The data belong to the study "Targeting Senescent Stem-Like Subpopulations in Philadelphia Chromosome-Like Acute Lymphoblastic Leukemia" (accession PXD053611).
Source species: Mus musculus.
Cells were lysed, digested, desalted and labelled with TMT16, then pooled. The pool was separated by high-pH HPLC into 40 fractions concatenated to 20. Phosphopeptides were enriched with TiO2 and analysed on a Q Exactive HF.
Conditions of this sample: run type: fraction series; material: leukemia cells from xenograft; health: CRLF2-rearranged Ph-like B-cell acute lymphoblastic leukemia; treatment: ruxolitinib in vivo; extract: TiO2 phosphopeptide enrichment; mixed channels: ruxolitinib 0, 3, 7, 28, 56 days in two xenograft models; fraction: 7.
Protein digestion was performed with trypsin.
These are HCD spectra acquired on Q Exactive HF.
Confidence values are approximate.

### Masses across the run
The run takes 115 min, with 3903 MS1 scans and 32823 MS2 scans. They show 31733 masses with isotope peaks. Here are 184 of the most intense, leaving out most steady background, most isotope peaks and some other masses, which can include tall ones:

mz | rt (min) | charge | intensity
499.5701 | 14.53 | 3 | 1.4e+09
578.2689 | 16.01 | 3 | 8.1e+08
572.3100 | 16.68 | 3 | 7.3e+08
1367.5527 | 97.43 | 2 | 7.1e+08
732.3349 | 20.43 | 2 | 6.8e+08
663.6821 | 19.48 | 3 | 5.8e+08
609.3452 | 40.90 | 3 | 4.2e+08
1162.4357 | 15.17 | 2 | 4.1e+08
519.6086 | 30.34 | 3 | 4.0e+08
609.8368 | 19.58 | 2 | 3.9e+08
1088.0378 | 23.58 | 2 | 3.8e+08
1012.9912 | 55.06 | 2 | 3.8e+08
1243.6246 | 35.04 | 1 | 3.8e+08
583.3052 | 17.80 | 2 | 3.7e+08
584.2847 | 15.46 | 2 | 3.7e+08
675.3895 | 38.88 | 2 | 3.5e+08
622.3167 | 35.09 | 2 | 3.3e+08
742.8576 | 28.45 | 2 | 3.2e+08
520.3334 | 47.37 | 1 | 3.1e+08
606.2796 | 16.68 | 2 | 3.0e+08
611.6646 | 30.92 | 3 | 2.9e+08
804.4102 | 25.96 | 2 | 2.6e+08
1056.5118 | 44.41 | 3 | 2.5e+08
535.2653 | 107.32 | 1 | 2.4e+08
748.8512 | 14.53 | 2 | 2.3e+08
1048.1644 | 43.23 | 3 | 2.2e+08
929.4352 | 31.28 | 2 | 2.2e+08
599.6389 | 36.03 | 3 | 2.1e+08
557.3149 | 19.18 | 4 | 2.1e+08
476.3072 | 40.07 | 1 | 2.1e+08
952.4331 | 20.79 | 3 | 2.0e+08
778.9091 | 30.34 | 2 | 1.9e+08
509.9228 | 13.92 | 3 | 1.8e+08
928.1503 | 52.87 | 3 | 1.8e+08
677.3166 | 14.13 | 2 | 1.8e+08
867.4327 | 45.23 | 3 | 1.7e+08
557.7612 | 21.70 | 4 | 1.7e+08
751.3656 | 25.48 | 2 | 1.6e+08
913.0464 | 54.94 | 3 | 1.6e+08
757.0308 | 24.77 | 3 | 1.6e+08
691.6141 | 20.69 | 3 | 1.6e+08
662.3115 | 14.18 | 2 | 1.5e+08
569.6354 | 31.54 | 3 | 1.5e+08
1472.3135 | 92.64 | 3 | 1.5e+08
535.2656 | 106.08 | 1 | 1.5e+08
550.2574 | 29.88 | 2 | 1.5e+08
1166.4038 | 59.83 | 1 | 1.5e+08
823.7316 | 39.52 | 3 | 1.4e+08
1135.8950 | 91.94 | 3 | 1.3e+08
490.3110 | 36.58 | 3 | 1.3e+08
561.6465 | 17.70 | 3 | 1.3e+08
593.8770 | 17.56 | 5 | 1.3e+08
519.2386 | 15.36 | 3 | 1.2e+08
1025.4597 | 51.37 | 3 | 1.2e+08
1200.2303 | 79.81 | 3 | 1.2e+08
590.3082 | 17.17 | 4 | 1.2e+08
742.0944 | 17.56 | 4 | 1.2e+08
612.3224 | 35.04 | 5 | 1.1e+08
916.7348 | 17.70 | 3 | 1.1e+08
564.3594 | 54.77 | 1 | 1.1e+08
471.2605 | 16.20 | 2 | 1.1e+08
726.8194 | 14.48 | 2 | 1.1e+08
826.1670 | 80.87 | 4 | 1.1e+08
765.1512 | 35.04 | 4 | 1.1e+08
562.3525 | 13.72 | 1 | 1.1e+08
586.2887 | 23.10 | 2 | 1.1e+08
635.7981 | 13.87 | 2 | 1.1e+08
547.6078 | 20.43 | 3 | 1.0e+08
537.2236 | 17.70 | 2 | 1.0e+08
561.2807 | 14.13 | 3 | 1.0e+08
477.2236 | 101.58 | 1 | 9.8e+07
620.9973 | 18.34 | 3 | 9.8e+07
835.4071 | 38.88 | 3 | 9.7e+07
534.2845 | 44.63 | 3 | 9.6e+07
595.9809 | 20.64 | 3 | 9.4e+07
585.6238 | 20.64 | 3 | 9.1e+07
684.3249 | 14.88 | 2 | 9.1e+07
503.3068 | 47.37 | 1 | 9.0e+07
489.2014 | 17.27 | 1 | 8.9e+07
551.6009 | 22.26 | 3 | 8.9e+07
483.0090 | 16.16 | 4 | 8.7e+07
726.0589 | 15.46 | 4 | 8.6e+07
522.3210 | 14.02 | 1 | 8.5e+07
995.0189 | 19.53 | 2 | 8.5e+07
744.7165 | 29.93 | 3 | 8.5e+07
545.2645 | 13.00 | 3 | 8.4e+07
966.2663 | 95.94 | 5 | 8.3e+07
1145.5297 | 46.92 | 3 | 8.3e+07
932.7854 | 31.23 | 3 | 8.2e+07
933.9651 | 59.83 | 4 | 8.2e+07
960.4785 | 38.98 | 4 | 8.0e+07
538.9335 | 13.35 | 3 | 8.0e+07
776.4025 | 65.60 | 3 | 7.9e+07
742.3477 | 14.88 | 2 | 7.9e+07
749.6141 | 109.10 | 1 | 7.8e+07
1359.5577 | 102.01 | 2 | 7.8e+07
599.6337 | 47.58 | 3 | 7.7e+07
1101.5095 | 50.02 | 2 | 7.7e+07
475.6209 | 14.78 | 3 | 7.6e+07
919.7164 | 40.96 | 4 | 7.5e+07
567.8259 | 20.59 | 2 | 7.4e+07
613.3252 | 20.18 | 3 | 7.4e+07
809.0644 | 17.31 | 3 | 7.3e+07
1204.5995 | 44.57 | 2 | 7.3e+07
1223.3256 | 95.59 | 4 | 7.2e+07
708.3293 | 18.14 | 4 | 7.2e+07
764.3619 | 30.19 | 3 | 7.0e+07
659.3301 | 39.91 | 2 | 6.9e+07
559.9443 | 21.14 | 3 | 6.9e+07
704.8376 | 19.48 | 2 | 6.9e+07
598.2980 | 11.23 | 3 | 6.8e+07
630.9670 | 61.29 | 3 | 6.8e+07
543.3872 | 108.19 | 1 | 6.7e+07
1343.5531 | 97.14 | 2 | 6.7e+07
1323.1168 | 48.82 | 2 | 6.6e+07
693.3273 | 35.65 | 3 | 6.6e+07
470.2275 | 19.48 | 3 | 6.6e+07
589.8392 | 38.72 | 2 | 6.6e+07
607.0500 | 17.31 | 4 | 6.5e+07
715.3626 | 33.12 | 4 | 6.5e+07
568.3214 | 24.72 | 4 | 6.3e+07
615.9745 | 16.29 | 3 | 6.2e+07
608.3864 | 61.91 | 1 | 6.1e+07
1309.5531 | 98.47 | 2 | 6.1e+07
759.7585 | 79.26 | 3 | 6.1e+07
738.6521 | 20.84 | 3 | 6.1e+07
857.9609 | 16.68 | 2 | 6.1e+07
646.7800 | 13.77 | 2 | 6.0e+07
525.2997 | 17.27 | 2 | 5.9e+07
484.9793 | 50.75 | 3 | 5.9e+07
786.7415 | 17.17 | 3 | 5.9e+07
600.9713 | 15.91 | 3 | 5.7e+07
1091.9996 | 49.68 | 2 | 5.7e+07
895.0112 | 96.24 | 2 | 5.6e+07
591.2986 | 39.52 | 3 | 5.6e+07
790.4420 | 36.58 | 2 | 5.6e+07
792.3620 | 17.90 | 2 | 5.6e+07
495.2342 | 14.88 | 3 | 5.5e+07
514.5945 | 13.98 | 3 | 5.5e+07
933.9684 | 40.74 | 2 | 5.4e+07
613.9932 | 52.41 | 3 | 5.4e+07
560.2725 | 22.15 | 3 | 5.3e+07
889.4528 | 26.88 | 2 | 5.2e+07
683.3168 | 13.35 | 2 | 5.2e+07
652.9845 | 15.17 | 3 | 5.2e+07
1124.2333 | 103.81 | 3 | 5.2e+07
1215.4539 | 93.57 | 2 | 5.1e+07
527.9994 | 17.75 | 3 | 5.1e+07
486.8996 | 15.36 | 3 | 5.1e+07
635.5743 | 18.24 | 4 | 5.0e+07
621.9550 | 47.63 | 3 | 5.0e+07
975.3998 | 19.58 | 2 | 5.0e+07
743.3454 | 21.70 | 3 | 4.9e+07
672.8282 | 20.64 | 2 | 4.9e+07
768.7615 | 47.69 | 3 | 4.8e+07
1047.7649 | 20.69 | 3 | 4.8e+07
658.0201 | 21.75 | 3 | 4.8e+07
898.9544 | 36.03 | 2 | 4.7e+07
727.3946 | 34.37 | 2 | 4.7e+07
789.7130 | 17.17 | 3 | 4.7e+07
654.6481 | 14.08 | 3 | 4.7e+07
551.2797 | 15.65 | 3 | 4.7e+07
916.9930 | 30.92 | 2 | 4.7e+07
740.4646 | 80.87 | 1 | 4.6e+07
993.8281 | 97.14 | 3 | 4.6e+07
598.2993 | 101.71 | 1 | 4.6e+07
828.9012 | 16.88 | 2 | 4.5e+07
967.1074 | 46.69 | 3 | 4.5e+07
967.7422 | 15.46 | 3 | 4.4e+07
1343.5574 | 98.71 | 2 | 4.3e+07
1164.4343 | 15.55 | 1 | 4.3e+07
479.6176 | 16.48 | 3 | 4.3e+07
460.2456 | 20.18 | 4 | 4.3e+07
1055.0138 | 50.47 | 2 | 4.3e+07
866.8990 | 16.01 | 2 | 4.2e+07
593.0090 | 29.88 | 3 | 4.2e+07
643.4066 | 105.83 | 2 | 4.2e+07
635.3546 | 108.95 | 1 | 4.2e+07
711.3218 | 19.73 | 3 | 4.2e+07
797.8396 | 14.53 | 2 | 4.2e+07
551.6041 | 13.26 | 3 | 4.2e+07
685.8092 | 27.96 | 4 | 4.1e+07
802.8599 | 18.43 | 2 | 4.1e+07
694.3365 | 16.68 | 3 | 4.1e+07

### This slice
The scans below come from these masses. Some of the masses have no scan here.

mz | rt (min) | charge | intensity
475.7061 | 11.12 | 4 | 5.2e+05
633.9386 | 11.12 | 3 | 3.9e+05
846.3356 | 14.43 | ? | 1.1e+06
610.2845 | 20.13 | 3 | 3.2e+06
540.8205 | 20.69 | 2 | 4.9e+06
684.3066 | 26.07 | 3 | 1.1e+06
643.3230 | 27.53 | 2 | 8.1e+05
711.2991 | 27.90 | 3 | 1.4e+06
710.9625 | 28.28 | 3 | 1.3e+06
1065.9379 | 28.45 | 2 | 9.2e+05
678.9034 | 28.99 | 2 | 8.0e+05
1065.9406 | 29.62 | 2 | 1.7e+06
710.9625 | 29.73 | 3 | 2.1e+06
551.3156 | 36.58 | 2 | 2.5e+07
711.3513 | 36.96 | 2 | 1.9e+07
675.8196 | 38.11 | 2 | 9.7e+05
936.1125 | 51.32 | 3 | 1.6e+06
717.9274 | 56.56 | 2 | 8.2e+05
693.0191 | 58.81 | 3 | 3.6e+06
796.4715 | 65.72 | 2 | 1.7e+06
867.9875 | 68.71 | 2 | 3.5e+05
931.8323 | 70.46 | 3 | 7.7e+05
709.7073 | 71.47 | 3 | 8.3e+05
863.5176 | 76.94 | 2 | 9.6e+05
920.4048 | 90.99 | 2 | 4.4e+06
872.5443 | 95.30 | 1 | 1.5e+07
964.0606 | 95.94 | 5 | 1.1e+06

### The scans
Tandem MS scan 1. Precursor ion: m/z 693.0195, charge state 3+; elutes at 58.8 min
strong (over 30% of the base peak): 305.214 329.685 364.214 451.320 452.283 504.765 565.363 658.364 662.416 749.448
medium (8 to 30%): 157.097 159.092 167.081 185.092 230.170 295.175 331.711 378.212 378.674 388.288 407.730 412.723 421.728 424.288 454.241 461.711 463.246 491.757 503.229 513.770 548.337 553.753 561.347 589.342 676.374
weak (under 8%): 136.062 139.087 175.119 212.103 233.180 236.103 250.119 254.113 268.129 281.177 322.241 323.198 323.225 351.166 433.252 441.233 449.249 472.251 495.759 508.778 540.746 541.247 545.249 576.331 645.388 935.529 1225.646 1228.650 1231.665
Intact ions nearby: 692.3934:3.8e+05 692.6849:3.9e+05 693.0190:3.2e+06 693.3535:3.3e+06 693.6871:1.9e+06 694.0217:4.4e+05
Matched peaks:
m/z 157.097: int(PS-CO)
m/z 159.092: imm. W
m/z 167.081: int(PS-H2O)
m/z 185.092: int(PS)
m/z 212.103: int(PN)
m/z 295.175: b2^2+
m/z 305.214: intact tag
m/z 323.198: y3-NH3^2+
m/z 329.685: b3-H3PO4^2+
m/z 331.711: y3^2+
m/z 378.212: b4-H3PO4^2+
m/z 378.674: b3^2+
m/z 421.728: b5-H3PO4^2+
m/z 424.288: a1
m/z 451.320: y1
m/z 452.283: b1
m/z 461.711: b5-H2O^2+
m/z 472.251: b6-H3PO4^2+
m/z 548.337: y2-NH3
m/z 561.347: a2
m/z 565.363: y2
m/z 589.342: b2
m/z 645.388: y3-NH3
m/z 658.364: b3-H3PO4
m/z 662.416: y3
m/z 749.448: y4
m/z 935.529: y5
Best hit: [TMTpro]-FHS[Phospho]PSTTWSPNK[TMTpro] (99%)

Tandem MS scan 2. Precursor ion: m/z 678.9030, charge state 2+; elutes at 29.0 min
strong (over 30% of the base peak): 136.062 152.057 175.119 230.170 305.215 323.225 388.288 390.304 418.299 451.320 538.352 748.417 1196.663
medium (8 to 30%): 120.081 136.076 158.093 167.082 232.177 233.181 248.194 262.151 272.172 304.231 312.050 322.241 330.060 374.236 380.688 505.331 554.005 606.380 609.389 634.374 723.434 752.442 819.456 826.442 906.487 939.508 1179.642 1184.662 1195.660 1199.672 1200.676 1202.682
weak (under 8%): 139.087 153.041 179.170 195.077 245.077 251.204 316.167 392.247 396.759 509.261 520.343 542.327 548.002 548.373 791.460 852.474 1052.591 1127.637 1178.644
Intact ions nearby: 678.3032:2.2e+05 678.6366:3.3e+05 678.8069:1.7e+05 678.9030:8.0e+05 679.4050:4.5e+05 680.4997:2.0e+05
Matched peaks:
m/z 305.215: intact tag
m/z 390.304: a1
m/z 418.299: b1
m/z 451.320: y1
m/z 505.331: b2
m/z 520.343: y2-H2O
m/z 538.352: y2
m/z 606.380: a3
m/z 609.389: y3
m/z 634.374: b3
m/z 723.434: y4
m/z 748.417: b4
m/z 791.460: a5
m/z 819.456: b5
m/z 852.474: y5
m/z 906.487: b6
m/z 939.508: y6
Best hit: [TMTpro]-LSENASK[TMTpro] (99%)

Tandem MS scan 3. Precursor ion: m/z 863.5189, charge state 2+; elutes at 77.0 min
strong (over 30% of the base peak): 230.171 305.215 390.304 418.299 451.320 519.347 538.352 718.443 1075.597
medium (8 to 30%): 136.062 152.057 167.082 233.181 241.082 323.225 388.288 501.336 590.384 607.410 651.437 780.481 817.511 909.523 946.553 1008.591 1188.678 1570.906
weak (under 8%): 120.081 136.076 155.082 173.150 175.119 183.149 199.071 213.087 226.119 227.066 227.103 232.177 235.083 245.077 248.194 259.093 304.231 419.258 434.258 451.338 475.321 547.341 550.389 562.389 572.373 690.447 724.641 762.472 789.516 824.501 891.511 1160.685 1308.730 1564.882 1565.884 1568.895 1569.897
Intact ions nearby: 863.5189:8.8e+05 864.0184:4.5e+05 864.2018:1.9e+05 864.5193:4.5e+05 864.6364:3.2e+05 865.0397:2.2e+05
Matched peaks:
m/z 241.082: int(EE-H2O)
m/z 259.093: int(EE)
m/z 305.215: intact tag
m/z 390.304: a1
m/z 418.299: b1
m/z 451.320: y1
m/z 501.336: b2-H2O
m/z 519.347: b2
m/z 538.352: y2
m/z 562.389: a3
m/z 572.373: b3-H2O
m/z 590.384: b3
m/z 651.437: y3
m/z 690.447: a4
m/z 718.443: b4
m/z 762.472: y4-H2O
m/z 780.481: y4
m/z 789.516: a5
m/z 817.511: b5
m/z 891.511: y5-H2O
m/z 909.523: y5
m/z 946.553: b6
m/z 1008.591: y6
m/z 1075.597: b7
m/z 1160.685: a8
m/z 1188.678: b8
m/z 1308.730: y9
Best hit: [TMTpro]-LTAQVEELSK[TMTpro] (99%)

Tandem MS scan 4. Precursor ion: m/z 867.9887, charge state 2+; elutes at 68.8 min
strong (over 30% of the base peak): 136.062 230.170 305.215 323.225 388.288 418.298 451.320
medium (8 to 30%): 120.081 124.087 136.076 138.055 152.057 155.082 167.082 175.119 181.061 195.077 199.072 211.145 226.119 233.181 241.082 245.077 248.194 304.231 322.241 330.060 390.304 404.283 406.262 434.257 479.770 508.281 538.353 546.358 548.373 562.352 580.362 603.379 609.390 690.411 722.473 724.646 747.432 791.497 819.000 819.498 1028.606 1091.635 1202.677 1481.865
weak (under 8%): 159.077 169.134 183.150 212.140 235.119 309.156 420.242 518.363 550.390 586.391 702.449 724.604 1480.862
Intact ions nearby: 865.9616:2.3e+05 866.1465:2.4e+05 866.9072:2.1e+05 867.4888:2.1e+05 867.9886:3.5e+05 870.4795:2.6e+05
Matched peaks:
m/z 305.215: intact tag
m/z 390.304: a1
m/z 418.298: b1
m/z 451.320: y1
m/z 518.363: a2
m/z 538.353: y2
m/z 546.358: b2
m/z 603.379: b3
m/z 609.390: y3
m/z 690.411: b4
m/z 722.473: y4
m/z 747.432: b5
m/z 791.497: y5-H3PO4
m/z 819.000: prec-H3PO4^2+
m/z 819.498: prec-H3PO4^2+ iso1
m/z 1028.606: b8-H3PO4
m/z 1091.635: y9-H3PO4
Best hit: [TMTpro]-LQGSGVS[Phospho]LASK[TMTpro] (99%)

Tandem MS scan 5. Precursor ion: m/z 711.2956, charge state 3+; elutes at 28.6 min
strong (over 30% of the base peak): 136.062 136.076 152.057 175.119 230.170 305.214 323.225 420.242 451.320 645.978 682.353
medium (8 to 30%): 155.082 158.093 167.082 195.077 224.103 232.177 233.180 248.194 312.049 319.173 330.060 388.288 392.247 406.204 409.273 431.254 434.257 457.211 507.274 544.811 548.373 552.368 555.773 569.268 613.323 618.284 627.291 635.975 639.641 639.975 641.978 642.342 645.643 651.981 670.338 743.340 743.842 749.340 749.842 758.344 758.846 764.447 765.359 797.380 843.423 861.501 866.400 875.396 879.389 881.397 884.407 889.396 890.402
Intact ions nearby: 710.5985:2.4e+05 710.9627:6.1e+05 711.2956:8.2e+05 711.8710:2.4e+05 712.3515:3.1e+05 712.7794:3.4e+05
Matched peaks:
m/z 136.076: imm. Y
m/z 158.093: y1-NH3
m/z 175.119: y1
m/z 305.214: intact tag
m/z 319.173: y3
m/z 392.247: a1
m/z 406.204: y4
m/z 420.242: b1
m/z 507.274: b2
m/z 569.268: y5
m/z 642.342: a3
m/z 670.338: b3
m/z 682.353: y6
m/z 797.380: y7
m/z 866.400: y8-H2O
m/z 884.407: y8
Best hit: [TMTpro]-DSYS[Phospho]S[Phospho]SRSDLYSSGR with an M+1 precursor (25%); else [TMTpro]-DSYS[Phospho]SS[Phospho]RSDLYSSGR with an M+1 precursor (20%); else [TMTpro]-DSYS[Phospho]SSRS[Phospho]DLYSSGR with an M+1 precursor (20%); else [TMTpro]-DSYSS[Phospho]S[Phospho]RSDLYSSGR with an M+1 precursor (15%); else other (20%)
The fragments leave the site open.

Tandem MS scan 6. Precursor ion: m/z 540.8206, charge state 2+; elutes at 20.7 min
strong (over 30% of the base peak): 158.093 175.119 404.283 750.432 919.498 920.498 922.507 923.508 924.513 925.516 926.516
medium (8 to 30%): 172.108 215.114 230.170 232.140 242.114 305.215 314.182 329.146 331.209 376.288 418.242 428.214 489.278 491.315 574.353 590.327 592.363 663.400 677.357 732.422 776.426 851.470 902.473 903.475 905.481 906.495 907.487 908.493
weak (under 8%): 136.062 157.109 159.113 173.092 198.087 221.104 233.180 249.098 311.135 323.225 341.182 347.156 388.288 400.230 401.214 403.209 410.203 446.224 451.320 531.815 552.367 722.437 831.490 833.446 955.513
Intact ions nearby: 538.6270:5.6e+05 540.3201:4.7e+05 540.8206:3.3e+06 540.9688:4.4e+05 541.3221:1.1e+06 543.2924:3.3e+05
Matched peaks:
m/z 157.109: y1-H2O
m/z 158.093: y1-NH3
m/z 175.119: y1
m/z 215.114: y2-NH3
m/z 232.140: y2
m/z 305.215: intact tag
m/z 314.182: y3-NH3
m/z 331.209: y3
m/z 347.156: int(STAS)
m/z 376.288: a1
m/z 400.230: y4-H2O
m/z 401.214: y4-NH3
m/z 404.283: b1
m/z 418.242: y4
m/z 489.278: y5
m/z 491.315: b2
m/z 531.815: prec-H2O^2+
m/z 574.353: b3-H2O
m/z 590.327: y6
m/z 592.363: b3
m/z 663.400: b4
m/z 677.357: y7
m/z 722.437: a5
m/z 732.422: b5-H2O
m/z 750.432: b5
m/z 831.490: b6-H2O
Best hit: [TMTpro]-VSTASVGR (99%)

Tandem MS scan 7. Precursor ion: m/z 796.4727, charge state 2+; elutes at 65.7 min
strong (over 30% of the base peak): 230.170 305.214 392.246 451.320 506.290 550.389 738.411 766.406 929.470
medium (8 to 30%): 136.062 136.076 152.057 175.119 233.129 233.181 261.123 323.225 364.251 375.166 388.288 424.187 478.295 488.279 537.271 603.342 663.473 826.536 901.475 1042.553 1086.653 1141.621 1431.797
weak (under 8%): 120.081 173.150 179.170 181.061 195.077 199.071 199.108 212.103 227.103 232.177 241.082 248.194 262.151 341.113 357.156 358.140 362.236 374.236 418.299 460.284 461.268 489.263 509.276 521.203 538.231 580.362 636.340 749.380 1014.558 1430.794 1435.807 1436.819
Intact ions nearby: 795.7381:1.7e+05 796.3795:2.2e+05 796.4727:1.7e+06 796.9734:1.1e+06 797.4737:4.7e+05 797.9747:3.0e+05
Matched peaks:
m/z 136.076: imm. Y
m/z 212.103: int(NP)
m/z 233.129: int(PY-CO)
m/z 261.123: int(PY)
m/z 305.214: intact tag
m/z 364.251: a1
m/z 375.166: int(NPY)
m/z 392.246: b1
m/z 424.187: int(PYY)
m/z 451.320: y1
m/z 478.295: a2
m/z 488.279: b2-H2O
m/z 489.263: b2-NH3
m/z 506.290: b2
m/z 537.271: int(PYYI)
m/z 538.231: int(NPYY)
m/z 550.389: y2
m/z 603.342: b3
m/z 636.340: int(PYYIV)
m/z 663.473: y3
m/z 738.411: a4
m/z 749.380: b4-NH3
m/z 766.406: b4
m/z 826.536: y4
m/z 901.475: a5
m/z 929.470: b5
m/z 1014.558: a6
m/z 1042.553: b6
m/z 1086.653: y6
m/z 1141.621: b7
Best hit: [TMTpro]-SNPYYIVK[TMTpro] (99%)

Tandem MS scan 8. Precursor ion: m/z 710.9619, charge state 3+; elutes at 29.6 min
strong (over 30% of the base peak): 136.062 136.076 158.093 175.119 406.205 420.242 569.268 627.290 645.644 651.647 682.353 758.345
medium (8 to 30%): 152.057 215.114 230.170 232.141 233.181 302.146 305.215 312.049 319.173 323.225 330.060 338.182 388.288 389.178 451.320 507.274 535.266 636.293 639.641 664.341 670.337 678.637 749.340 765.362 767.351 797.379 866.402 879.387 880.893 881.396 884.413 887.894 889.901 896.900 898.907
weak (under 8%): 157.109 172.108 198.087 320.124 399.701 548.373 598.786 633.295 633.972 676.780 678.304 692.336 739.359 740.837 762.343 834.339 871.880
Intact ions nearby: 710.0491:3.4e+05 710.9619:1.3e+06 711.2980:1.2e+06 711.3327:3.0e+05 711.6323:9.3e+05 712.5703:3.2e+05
Matched peaks:
m/z 136.076: imm. Y
m/z 157.109: y1-H2O
m/z 158.093: y1-NH3
m/z 175.119: y1
m/z 215.114: y2-NH3
m/z 232.141: y2
m/z 302.146: y3-NH3
m/z 305.215: intact tag
m/z 319.173: y3
m/z 389.178: y4-NH3
m/z 406.205: y4
m/z 420.242: b1
m/z 507.274: b2
m/z 535.266: b7-H3PO4^2+
m/z 569.268: y5
m/z 598.786: y11-H3PO4^2+
m/z 664.341: y6-H2O
m/z 670.337: b3
m/z 678.304: prec-H3PO4^3+
m/z 678.637: prec-H3PO4^3+ iso1
m/z 682.353: y6
m/z 739.359: b4-H3PO4
m/z 797.379: y7
m/z 866.402: y8-H3PO4
Best hit: [TMTpro]-DSYS[Phospho]SSRS[Phospho]DLYSSGR (55%); else [TMTpro]-DSYS[Phospho]SS[Phospho]RSDLYSSGR (20%); else [TMTpro]-DSYS[Phospho]S[Phospho]SRSDLYSSGR (20%)
The fragments leave the site open.

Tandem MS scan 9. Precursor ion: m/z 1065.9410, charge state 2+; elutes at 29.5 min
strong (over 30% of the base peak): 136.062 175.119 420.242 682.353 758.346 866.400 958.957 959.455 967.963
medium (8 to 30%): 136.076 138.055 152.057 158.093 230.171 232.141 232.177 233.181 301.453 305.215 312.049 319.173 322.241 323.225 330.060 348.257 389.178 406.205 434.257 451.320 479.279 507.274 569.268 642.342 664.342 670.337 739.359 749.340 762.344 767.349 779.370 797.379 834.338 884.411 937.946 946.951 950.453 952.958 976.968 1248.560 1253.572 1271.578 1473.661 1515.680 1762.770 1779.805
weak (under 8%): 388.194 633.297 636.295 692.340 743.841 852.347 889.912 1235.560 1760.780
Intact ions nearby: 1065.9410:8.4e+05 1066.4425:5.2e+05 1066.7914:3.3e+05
Matched peaks:
m/z 136.076: imm. Y
m/z 158.093: y1-NH3
m/z 175.119: y1
m/z 232.141: y2
m/z 305.215: intact tag
m/z 319.173: y3
m/z 388.194: y4-H2O
m/z 389.178: y4-NH3
m/z 406.205: y4
m/z 420.242: b1
m/z 479.279: a2
m/z 507.274: b2
m/z 569.268: y5
m/z 642.342: a3
m/z 664.342: y6-H2O
m/z 670.337: b3
m/z 682.353: y6
m/z 739.359: b4-H3PO4
m/z 779.370: y7-H2O
m/z 797.379: y7
m/z 866.400: y8-H3PO4
Best hit: [TMTpro]-DSYS[Phospho]SSRS[Phospho]DLYSSGR (25%); else [TMTpro]-DSYSS[Phospho]SRS[Phospho]DLYSSGR (20%); else [TMTpro]-DSYS[Phospho]SS[Phospho]RSDLYSSGR (15%); else [TMTpro]-DSYSS[Phospho]S[Phospho]RSDLYSSGR (15%); else other (25%)
The fragments leave the site open.

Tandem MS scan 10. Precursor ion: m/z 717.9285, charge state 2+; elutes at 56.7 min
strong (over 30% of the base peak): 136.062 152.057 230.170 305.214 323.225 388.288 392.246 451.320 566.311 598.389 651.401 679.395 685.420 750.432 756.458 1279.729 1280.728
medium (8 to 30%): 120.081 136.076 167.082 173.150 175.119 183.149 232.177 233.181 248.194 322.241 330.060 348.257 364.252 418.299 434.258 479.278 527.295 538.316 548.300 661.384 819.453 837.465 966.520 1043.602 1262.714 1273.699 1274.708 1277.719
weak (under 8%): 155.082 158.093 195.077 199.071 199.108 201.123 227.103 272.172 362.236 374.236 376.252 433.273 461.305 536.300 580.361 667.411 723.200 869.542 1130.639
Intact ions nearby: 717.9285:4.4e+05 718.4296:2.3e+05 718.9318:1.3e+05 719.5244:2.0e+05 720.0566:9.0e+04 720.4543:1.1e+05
Matched peaks:
m/z 120.081: imm. F
m/z 201.123: int(SI)
m/z 305.214: intact tag
m/z 364.252: a1
m/z 392.246: b1
m/z 451.320: y1
m/z 479.278: b2
m/z 538.316: a3
m/z 548.300: b3-H2O
m/z 566.311: b3
m/z 598.389: y2
m/z 651.401: a4
m/z 661.384: b4-H2O
m/z 667.411: y3-H2O
m/z 679.395: b4
m/z 685.420: y3
m/z 750.432: b5
m/z 756.458: y4
m/z 819.453: b6-H2O
m/z 837.465: b6
m/z 869.542: y5
m/z 966.520: b7-H2O
m/z 1043.602: y7
Best hit: [TMTpro]-SSSIASFK[TMTpro] (99%)

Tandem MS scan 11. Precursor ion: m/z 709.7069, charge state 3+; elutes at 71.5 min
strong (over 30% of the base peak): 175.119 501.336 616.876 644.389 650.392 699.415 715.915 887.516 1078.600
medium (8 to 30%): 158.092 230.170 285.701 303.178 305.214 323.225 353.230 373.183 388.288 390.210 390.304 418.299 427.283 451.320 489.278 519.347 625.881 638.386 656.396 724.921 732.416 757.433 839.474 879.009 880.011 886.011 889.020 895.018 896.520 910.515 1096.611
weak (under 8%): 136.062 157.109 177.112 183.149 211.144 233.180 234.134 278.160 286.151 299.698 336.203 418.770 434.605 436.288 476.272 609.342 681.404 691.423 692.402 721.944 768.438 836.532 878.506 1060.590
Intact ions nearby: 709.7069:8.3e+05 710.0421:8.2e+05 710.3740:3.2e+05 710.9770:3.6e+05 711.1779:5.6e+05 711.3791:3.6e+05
Matched peaks:
m/z 157.109: y1-H2O
m/z 158.092: y1-NH3
m/z 175.119: y1
m/z 183.149: int(PI-CO)
m/z 211.144: int(PI)
m/z 286.151: y3-NH3
m/z 303.178: y3
m/z 305.214: intact tag
m/z 353.230: int(PVR)
m/z 373.183: y4-NH3
m/z 390.210: y4
m/z 390.304: a1
m/z 418.299: b1
m/z 427.283: b5-H3PO4^2+
m/z 476.272: b5^2+
m/z 489.278: y5
m/z 501.336: b2-H3PO4
m/z 681.404: y7-H2O
m/z 699.415: y7
m/z 715.915: y15-H3PO4^2+
m/z 768.438: y8-H3PO4
m/z 839.474: y9-H3PO4
m/z 910.515: y10-H3PO4
m/z 1078.600: y12-H3PO4
Best hit: [TMTpro]-LT[Phospho]PVRPAAAS[Phospho]PIVSGAR (99%)

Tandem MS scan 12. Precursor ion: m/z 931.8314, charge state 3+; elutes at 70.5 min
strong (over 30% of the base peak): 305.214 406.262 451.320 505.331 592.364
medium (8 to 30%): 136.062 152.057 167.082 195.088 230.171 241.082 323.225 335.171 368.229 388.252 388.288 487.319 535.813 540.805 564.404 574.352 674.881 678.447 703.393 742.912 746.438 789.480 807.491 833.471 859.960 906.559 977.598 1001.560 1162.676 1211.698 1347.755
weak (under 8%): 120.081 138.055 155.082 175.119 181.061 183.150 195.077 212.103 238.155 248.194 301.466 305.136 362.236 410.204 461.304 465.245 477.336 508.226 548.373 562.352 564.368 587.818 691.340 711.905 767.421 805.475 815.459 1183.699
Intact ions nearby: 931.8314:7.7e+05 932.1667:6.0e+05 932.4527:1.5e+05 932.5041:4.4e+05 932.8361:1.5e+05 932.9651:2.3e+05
Matched peaks:
m/z 155.082: int(PG)
m/z 195.088: int(HG)
m/z 305.214: intact tag
m/z 406.262: b1
m/z 451.320: y1
m/z 477.336: a2
m/z 487.319: b2-H2O
m/z 505.331: b2
m/z 564.368: a3
m/z 564.404: y2
m/z 574.352: b3-H2O
m/z 592.364: b3
m/z 674.881: b11-H3PO4^2+
m/z 678.447: y3
m/z 703.393: b12-H3PO4^2+
m/z 742.912: y11^2+
m/z 746.438: b5
m/z 767.421: b13-H3PO4^2+
m/z 789.480: y4-H2O
m/z 805.475: a6
m/z 807.491: y4
m/z 815.459: b6-H2O
m/z 833.471: b6
m/z 859.960: b15-H3PO4^2+
m/z 906.559: y5
m/z 977.598: y6
m/z 1001.560: b8-H3PO4
m/z 1162.676: y8
m/z 1211.698: b10-H3PO4
m/z 1347.755: y10
Best hit: [TMTpro]-TVSPGSVS[Phospho]PIHGQGQAVENLK[TMTpro] (98%)

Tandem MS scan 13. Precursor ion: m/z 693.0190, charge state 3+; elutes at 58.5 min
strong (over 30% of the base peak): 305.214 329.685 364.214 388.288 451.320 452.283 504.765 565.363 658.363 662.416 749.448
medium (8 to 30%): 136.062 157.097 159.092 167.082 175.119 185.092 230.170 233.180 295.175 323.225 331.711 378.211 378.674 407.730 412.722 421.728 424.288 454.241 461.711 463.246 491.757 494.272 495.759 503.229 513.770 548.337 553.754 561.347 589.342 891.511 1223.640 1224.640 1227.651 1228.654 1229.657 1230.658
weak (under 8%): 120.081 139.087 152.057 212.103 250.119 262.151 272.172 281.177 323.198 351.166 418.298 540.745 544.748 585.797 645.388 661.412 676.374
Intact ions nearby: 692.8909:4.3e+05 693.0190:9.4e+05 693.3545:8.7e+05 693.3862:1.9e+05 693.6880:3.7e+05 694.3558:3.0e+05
Same precursor as scan 1 and at about the same time. Recurring here: that scan's b2, b2^2+, b3^2+, y1, y2, y3, y3^2+ and y4.
Matched peaks:
m/z 120.081: imm. F
m/z 157.097: int(PS-CO)
m/z 159.092: imm. W
m/z 167.082: int(PS-H2O)
m/z 185.092: int(PS)
m/z 212.103: int(PN)
m/z 295.175: b2^2+
m/z 305.214: intact tag
m/z 323.198: y3-NH3^2+
m/z 329.685: b3-H3PO4^2+
m/z 331.711: y3^2+
m/z 378.211: b4-H3PO4^2+
m/z 378.674: b3^2+
m/z 421.728: b5-H3PO4^2+
m/z 424.288: a1
m/z 451.320: y1
m/z 452.283: b1
m/z 461.711: b5-H2O^2+
m/z 548.337: y2-NH3
m/z 561.347: a2
m/z 565.363: y2
m/z 589.342: b2
m/z 645.388: y3-NH3
m/z 658.363: b3-H3PO4
m/z 662.416: y3
m/z 749.448: y4
Best hit: [TMTpro]-FHS[Phospho]PSTTWSPNK[TMTpro] (99%)

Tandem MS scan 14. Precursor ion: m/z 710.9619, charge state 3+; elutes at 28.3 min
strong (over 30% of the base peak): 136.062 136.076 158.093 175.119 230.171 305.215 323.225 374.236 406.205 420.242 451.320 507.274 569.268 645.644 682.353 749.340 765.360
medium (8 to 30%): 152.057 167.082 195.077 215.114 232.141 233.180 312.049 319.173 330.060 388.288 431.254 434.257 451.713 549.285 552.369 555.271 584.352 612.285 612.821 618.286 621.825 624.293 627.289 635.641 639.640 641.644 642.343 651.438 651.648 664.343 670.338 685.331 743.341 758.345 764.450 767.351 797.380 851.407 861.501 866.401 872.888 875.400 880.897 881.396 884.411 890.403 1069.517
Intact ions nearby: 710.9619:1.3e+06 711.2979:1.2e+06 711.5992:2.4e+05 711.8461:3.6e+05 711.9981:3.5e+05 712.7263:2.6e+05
Matched peaks:
m/z 136.076: imm. Y
m/z 158.093: y1-NH3
m/z 175.119: y1
m/z 215.114: y2-NH3
m/z 232.141: y2
m/z 305.215: intact tag
m/z 319.173: y3
m/z 406.205: y4
m/z 420.242: b1
m/z 507.274: b2
m/z 555.271: y10-H3PO4^2+
m/z 569.268: y5
m/z 642.343: a3
m/z 664.343: y6-H2O
m/z 670.338: b3
m/z 682.353: y6
m/z 797.380: y7
m/z 866.401: y8-H3PO4
m/z 1069.517: b7-H3PO4
Best hit: [TMTpro]-DSYSS[Phospho]SRS[Phospho]DLYSSGR (35%); else [TMTpro]-DSYS[Phospho]SSRS[Phospho]DLYSSGR (25%); else [TMTpro]-DSYSS[Phospho]S[Phospho]RSDLYSSGR (20%); else [TMTpro]-DSYS[Phospho]SS[Phospho]RSDLYSSGR (10%)
The fragments leave the site open.

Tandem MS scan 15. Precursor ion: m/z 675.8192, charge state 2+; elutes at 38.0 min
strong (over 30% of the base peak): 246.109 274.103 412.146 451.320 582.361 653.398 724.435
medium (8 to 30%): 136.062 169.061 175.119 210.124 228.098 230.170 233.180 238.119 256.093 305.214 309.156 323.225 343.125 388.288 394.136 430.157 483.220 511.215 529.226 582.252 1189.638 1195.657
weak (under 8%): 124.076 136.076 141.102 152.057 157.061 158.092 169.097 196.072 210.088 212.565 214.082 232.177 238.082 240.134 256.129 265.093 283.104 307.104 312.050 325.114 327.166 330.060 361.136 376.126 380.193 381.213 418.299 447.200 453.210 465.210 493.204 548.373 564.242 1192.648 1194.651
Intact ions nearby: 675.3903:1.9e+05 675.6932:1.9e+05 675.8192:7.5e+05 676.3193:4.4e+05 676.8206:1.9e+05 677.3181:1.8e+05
Matched peaks:
m/z 169.061: b2-H2O
m/z 246.109: a3
m/z 256.093: b3-H2O
m/z 274.103: b3
m/z 305.214: intact tag
m/z 343.125: b4-H2O
m/z 361.136: b4
m/z 430.157: b5-H3PO4
m/z 451.320: y1
m/z 529.226: b6-H3PO4
m/z 582.361: y2
m/z 653.398: y3
m/z 724.435: y4
Best hit: [Acetyl]-SGSSS[Phospho]VAAMK[TMTpro] (80%); else [Acetyl]-SGSS[Phospho]SVAAMK[TMTpro] (15%)
The fragments leave the site open.

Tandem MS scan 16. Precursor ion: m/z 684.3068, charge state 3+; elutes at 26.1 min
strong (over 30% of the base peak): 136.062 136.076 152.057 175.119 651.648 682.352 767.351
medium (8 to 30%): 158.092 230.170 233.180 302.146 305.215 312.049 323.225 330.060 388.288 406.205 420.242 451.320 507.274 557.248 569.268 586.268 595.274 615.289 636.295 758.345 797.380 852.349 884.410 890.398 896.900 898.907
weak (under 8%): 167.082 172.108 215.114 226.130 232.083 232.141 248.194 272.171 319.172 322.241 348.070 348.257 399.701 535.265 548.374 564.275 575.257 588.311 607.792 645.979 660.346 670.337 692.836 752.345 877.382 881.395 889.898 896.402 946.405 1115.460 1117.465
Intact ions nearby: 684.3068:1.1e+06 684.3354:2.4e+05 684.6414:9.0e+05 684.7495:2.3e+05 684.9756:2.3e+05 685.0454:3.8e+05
Matched peaks:
m/z 136.076: imm. Y
m/z 158.092: y1-NH3
m/z 175.119: y1
m/z 215.114: y2-NH3
m/z 232.141: y2
m/z 302.146: y3-NH3
m/z 305.215: intact tag
m/z 319.172: y3
m/z 406.205: y4
m/z 420.242: b1
m/z 507.274: b2
m/z 535.265: b7-H3PO4^2+
m/z 564.275: y10^2+
m/z 569.268: y5
m/z 607.792: y11^2+
m/z 636.295: b9-H3PO4^2+
m/z 651.648: prec-H3PO4^3+
m/z 670.337: b3
m/z 682.352: y6
m/z 692.836: b10-H3PO4^2+
m/z 767.351: y14-H3PO4^2+
m/z 797.380: y7
m/z 884.410: y8
Best hit: [TMTpro]-DSYS[Phospho]SSRSDLYSSGR (85%); else [TMTpro]-DSYSS[Phospho]SRSDLYSSGR (10%)
The fragments leave the site open.

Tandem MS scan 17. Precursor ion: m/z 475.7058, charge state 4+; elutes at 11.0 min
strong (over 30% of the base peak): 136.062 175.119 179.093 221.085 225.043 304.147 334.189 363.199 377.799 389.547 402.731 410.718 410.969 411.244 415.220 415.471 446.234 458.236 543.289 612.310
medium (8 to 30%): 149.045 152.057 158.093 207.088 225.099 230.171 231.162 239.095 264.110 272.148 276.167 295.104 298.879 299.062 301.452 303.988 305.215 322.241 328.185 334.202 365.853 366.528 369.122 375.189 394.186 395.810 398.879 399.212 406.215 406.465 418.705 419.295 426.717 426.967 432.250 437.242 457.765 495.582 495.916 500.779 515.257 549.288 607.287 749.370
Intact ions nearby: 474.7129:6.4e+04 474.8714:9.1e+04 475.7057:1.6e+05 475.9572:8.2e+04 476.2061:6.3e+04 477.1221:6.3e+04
Matched peaks:
m/z 158.093: y1-NH3
m/z 175.119: y1
m/z 231.162: b1^2+
m/z 272.148: y5-CH4SO^2+
m/z 276.167: y2
m/z 304.147: y5^2+
m/z 305.215: intact tag
m/z 334.202: b3-H3PO4^2+
m/z 363.199: y3
m/z 402.731: b4-H3PO4^2+
m/z 446.234: y4-CH4SO
m/z 543.289: y5-CH4SO
m/z 607.287: y5
Best hit: [TMTpro]-RHS[Phospho]HSHS[Phospho]PM[Oxidation]STR (90%); else [TMTpro]-RHS[Phospho]HS[Phospho]HSPM[Oxidation]STR (10%)
The fragments leave the site open.

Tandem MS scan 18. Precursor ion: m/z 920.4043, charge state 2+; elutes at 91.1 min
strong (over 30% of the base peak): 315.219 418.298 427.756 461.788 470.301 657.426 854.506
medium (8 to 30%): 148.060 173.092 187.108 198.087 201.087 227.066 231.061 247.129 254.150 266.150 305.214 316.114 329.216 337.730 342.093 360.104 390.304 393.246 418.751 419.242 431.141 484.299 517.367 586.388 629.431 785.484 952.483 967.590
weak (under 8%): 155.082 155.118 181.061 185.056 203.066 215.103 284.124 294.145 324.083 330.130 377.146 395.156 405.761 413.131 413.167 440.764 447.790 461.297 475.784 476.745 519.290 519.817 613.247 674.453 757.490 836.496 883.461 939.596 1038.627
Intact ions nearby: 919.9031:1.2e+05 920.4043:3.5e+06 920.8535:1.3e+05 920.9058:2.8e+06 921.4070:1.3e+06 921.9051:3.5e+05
Matched peaks:
m/z 148.060: y1
m/z 247.129: y2
m/z 305.214: intact tag
m/z 316.114: int(AED)
m/z 330.130: int(DDV)
m/z 342.093: int(EDD-H2O)
m/z 360.104: int(EDD)
m/z 390.304: a1
m/z 418.298: b1
m/z 431.141: int(AEDD)
m/z 517.367: b2
m/z 586.388: b3-H3PO4
m/z 657.426: b4-H3PO4
m/z 785.484: b5-H3PO4
m/z 883.461: b5
m/z 952.483: b6-H3PO4
Best hit: [TMTpro]-IVS[Phospho]AQS[Phospho]LAEDDVE (99%)

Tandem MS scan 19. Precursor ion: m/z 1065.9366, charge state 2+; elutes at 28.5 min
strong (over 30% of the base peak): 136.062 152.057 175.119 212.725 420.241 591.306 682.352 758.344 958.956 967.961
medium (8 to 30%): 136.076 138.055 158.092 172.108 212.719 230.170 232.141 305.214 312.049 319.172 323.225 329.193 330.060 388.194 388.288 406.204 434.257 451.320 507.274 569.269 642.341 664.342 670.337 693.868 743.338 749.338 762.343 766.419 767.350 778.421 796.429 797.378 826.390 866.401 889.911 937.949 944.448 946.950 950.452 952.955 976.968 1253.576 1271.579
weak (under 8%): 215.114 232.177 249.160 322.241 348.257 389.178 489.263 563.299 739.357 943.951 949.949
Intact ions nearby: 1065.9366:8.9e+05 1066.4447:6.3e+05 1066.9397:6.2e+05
Matched peaks:
m/z 136.076: imm. Y
m/z 158.092: y1-NH3
m/z 175.119: y1
m/z 215.114: y2-NH3
m/z 232.141: y2
m/z 305.214: intact tag
m/z 319.172: y3
m/z 388.194: y4-H2O
m/z 389.178: y4-NH3
m/z 406.204: y4
m/z 420.241: b1
m/z 489.263: b2-H2O
m/z 507.274: b2
m/z 569.269: y5
m/z 642.341: a3
m/z 664.342: y6-H2O
m/z 670.337: b3
m/z 682.352: y6
m/z 739.357: b4-H2O
m/z 797.378: y7
m/z 826.390: b5-H2O
m/z 866.401: y8-H3PO4
Best hit: [TMTpro]-DSYSSS[Phospho]RS[Phospho]DLYSSGR (30%); else [TMTpro]-DSYS[Phospho]SSRS[Phospho]DLYSSGR (30%); else [TMTpro]-DSYSS[Phospho]SRS[Phospho]DLYSSGR (30%)
The fragments leave the site open.

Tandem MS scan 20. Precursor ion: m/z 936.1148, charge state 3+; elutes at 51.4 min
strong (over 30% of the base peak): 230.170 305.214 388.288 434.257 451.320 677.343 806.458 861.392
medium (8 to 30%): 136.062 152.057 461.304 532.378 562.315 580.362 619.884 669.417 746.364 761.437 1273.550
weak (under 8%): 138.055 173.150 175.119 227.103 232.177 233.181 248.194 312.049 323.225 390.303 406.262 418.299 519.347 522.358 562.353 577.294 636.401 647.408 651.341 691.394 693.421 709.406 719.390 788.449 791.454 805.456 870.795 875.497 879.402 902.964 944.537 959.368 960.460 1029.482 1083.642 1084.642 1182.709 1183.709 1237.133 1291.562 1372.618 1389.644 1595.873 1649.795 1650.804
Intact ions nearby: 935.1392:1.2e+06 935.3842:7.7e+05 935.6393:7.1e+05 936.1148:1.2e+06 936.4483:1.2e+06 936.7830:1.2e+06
Matched peaks:
m/z 227.103: int(PE)
m/z 305.214: intact tag
m/z 406.262: a1
m/z 434.257: b1
m/z 451.320: y1
m/z 532.378: int(VK[TMTpro])
m/z 562.315: b2
m/z 562.353: y2-H2O
m/z 580.362: y2
m/z 619.884: y5^2+
m/z 647.408: int(DVK[TMTpro])
m/z 669.417: y6^2+
m/z 677.343: b3
m/z 691.394: y3-H2O
m/z 709.406: y3
m/z 746.364: b4-H3PO4
m/z 788.449: y4-H2O
m/z 791.454: y8^2+
m/z 806.458: y4
m/z 861.392: b5-H3PO4
m/z 875.497: y10-H3PO4^2+
m/z 959.368: b5
m/z 960.460: b6-H3PO4
Best hit: [TMTpro]-EQDS[Phospho]DVS[Phospho]EDVK[TMTpro]PEEK[TMTpro] (99%)

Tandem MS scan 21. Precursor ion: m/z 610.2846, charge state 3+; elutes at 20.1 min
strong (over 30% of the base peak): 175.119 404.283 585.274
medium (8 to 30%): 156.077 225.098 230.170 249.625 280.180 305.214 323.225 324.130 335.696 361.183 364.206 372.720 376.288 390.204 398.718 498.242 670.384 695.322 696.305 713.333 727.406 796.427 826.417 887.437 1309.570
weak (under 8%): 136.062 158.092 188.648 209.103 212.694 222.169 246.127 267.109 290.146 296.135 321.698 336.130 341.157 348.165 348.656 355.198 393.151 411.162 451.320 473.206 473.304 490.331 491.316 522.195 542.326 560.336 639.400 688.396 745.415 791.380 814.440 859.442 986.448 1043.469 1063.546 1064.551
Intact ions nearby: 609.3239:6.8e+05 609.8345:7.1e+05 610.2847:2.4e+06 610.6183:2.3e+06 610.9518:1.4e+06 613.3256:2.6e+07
Matched peaks:
m/z 158.092: y1-NH3
m/z 175.119: y1
m/z 209.103: int(HA)
m/z 225.098: int(SH)
m/z 249.625: y4^2+
m/z 290.146: y2
m/z 296.135: int(SHA)
m/z 305.214: intact tag
m/z 324.130: int(HAD)
m/z 348.165: y6-H2O^2+
m/z 348.656: y6-NH3^2+
m/z 361.183: y3
m/z 376.288: a1
m/z 404.283: b1
m/z 411.162: int(SHAD)
m/z 473.304: b2-H2O
m/z 491.316: b2
m/z 498.242: y4
m/z 560.336: b3-H3PO4
m/z 585.274: y5
m/z 688.396: b4-H3PO4
m/z 695.322: y6-H2O
m/z 696.305: y6-NH3
m/z 713.333: y6
m/z 745.415: b5-H3PO4
m/z 826.417: y7
m/z 986.448: y8
m/z 1043.469: y9
Best hit: [TMTpro]-VSS[Phospho]QGC[Carbamidomethyl]LQSHADR (95%)

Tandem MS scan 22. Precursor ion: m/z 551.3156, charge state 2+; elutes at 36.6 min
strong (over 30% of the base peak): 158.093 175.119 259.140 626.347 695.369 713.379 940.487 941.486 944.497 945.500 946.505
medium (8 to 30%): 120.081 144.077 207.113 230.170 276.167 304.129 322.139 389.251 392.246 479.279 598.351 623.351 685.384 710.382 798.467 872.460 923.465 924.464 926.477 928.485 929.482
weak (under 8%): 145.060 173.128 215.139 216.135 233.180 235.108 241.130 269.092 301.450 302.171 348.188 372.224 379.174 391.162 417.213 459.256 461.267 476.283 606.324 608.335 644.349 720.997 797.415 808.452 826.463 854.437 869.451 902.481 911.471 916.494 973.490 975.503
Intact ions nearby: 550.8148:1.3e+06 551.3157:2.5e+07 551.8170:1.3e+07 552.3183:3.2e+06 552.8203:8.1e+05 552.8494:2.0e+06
Matched peaks:
m/z 120.081: imm. F
m/z 158.093: y1-NH3
m/z 175.119: y1
m/z 207.113: int(SF-CO)
m/z 215.139: int(IT)
m/z 235.108: int(SF)
m/z 259.140: y2-NH3
m/z 276.167: y2
m/z 302.171: int(SIT)
m/z 304.129: int(SFS-H2O)
m/z 322.139: int(SFS)
m/z 372.224: y3-NH3
m/z 389.251: y3
m/z 392.246: b1
m/z 459.256: y4-NH3
m/z 461.267: b2-H2O
m/z 476.283: y4
m/z 479.279: b2
m/z 598.351: a3
m/z 606.324: y5-NH3
m/z 608.335: b3-H2O
m/z 623.351: y5
m/z 626.347: b3
m/z 685.384: a4
m/z 695.369: b4-H2O
m/z 710.382: y6
m/z 713.379: b4
m/z 798.467: a5
m/z 808.452: b5-H2O
m/z 826.463: b5
Best hit: [TMTpro]-SSFSITR (99%)

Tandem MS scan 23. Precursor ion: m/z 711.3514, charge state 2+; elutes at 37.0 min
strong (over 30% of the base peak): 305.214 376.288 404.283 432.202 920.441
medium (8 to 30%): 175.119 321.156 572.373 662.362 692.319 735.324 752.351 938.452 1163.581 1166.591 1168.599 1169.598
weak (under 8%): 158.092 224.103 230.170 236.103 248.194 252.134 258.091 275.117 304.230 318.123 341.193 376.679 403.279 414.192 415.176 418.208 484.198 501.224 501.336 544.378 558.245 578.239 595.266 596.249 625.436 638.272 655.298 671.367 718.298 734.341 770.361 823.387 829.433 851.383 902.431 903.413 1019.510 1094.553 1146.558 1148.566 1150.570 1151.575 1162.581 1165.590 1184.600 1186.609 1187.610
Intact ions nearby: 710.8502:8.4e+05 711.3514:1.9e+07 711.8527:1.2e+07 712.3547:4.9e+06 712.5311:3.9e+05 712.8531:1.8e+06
Matched peaks:
m/z 158.092: y1-NH3
m/z 175.119: y1
m/z 252.134: int(PPG)
m/z 258.091: int(PC[Carbamidomethyl])
m/z 305.214: intact tag
m/z 318.123: y2-NH3
m/z 376.288: a1
m/z 376.679: y7-H3PO4^2+
m/z 404.283: b1
m/z 414.192: y3-H2O
m/z 415.176: y3-NH3
m/z 432.202: y3
m/z 501.224: y4-H3PO4
m/z 501.336: b2
m/z 544.378: a3
m/z 558.245: y5-H3PO4
m/z 572.373: b3
m/z 655.298: y6-H3PO4
m/z 662.362: prec-H3PO4^2+
m/z 752.351: y7-H3PO4
m/z 823.387: y8-H3PO4
m/z 920.441: y9-H3PO4
Best hit: [TMTpro]-VPAPPGS[Phospho]PC[Carbamidomethyl]R (99%)

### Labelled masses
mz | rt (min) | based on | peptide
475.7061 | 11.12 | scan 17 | [TMTpro]-RHS[Phospho]HSHS[Phospho]PM[Oxidation]STR (site uncertain)
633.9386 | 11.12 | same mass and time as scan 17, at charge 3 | [TMTpro]-RHS[Phospho]HSHS[Phospho]PM[Oxidation]STR (site uncertain)
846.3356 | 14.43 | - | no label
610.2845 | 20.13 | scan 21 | [TMTpro]-VSS[Phospho]QGC[Carbamidomethyl]LQSHADR
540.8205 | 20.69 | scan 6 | [TMTpro]-VSTASVGR
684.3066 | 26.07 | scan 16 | [TMTpro]-DSYS[Phospho]SSRSDLYSSGR (site uncertain)
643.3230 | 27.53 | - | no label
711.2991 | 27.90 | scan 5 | [TMTpro]-DSYS[Phospho]S[Phospho]SRSDLYSSGR with an M+1 precursor (only a guess)
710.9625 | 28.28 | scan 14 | [TMTpro]-DSYSS[Phospho]SRS[Phospho]DLYSSGR (site uncertain)
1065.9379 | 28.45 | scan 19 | [TMTpro]-DSYSSS[Phospho]RS[Phospho]DLYSSGR (site uncertain)
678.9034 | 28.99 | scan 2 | [TMTpro]-LSENASK[TMTpro]
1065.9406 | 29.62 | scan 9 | [TMTpro]-DSYS[Phospho]SSRS[Phospho]DLYSSGR (only a guess)
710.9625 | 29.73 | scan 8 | [TMTpro]-DSYS[Phospho]SSRS[Phospho]DLYSSGR (site uncertain)
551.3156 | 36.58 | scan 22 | [TMTpro]-SSFSITR
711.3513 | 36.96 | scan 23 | [TMTpro]-VPAPPGS[Phospho]PC[Carbamidomethyl]R
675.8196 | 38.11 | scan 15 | [Acetyl]-SGSSS[Phospho]VAAMK[TMTpro] (site uncertain)
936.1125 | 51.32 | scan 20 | [TMTpro]-EQDS[Phospho]DVS[Phospho]EDVK[TMTpro]PEEK[TMTpro]
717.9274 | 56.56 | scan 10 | [TMTpro]-SSSIASFK[TMTpro]
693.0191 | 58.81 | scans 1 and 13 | [TMTpro]-FHS[Phospho]PSTTWSPNK[TMTpro]
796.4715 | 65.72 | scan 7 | [TMTpro]-SNPYYIVK[TMTpro]
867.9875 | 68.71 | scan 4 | [TMTpro]-LQGSGVS[Phospho]LASK[TMTpro]
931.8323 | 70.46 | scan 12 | [TMTpro]-TVSPGSVS[Phospho]PIHGQGQAVENLK[TMTpro]
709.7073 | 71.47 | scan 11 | [TMTpro]-LT[Phospho]PVRPAAAS[Phospho]PIVSGAR
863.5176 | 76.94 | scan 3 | [TMTpro]-LTAQVEELSK[TMTpro]
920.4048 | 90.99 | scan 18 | [TMTpro]-IVS[Phospho]AQS[Phospho]LAEDDVE
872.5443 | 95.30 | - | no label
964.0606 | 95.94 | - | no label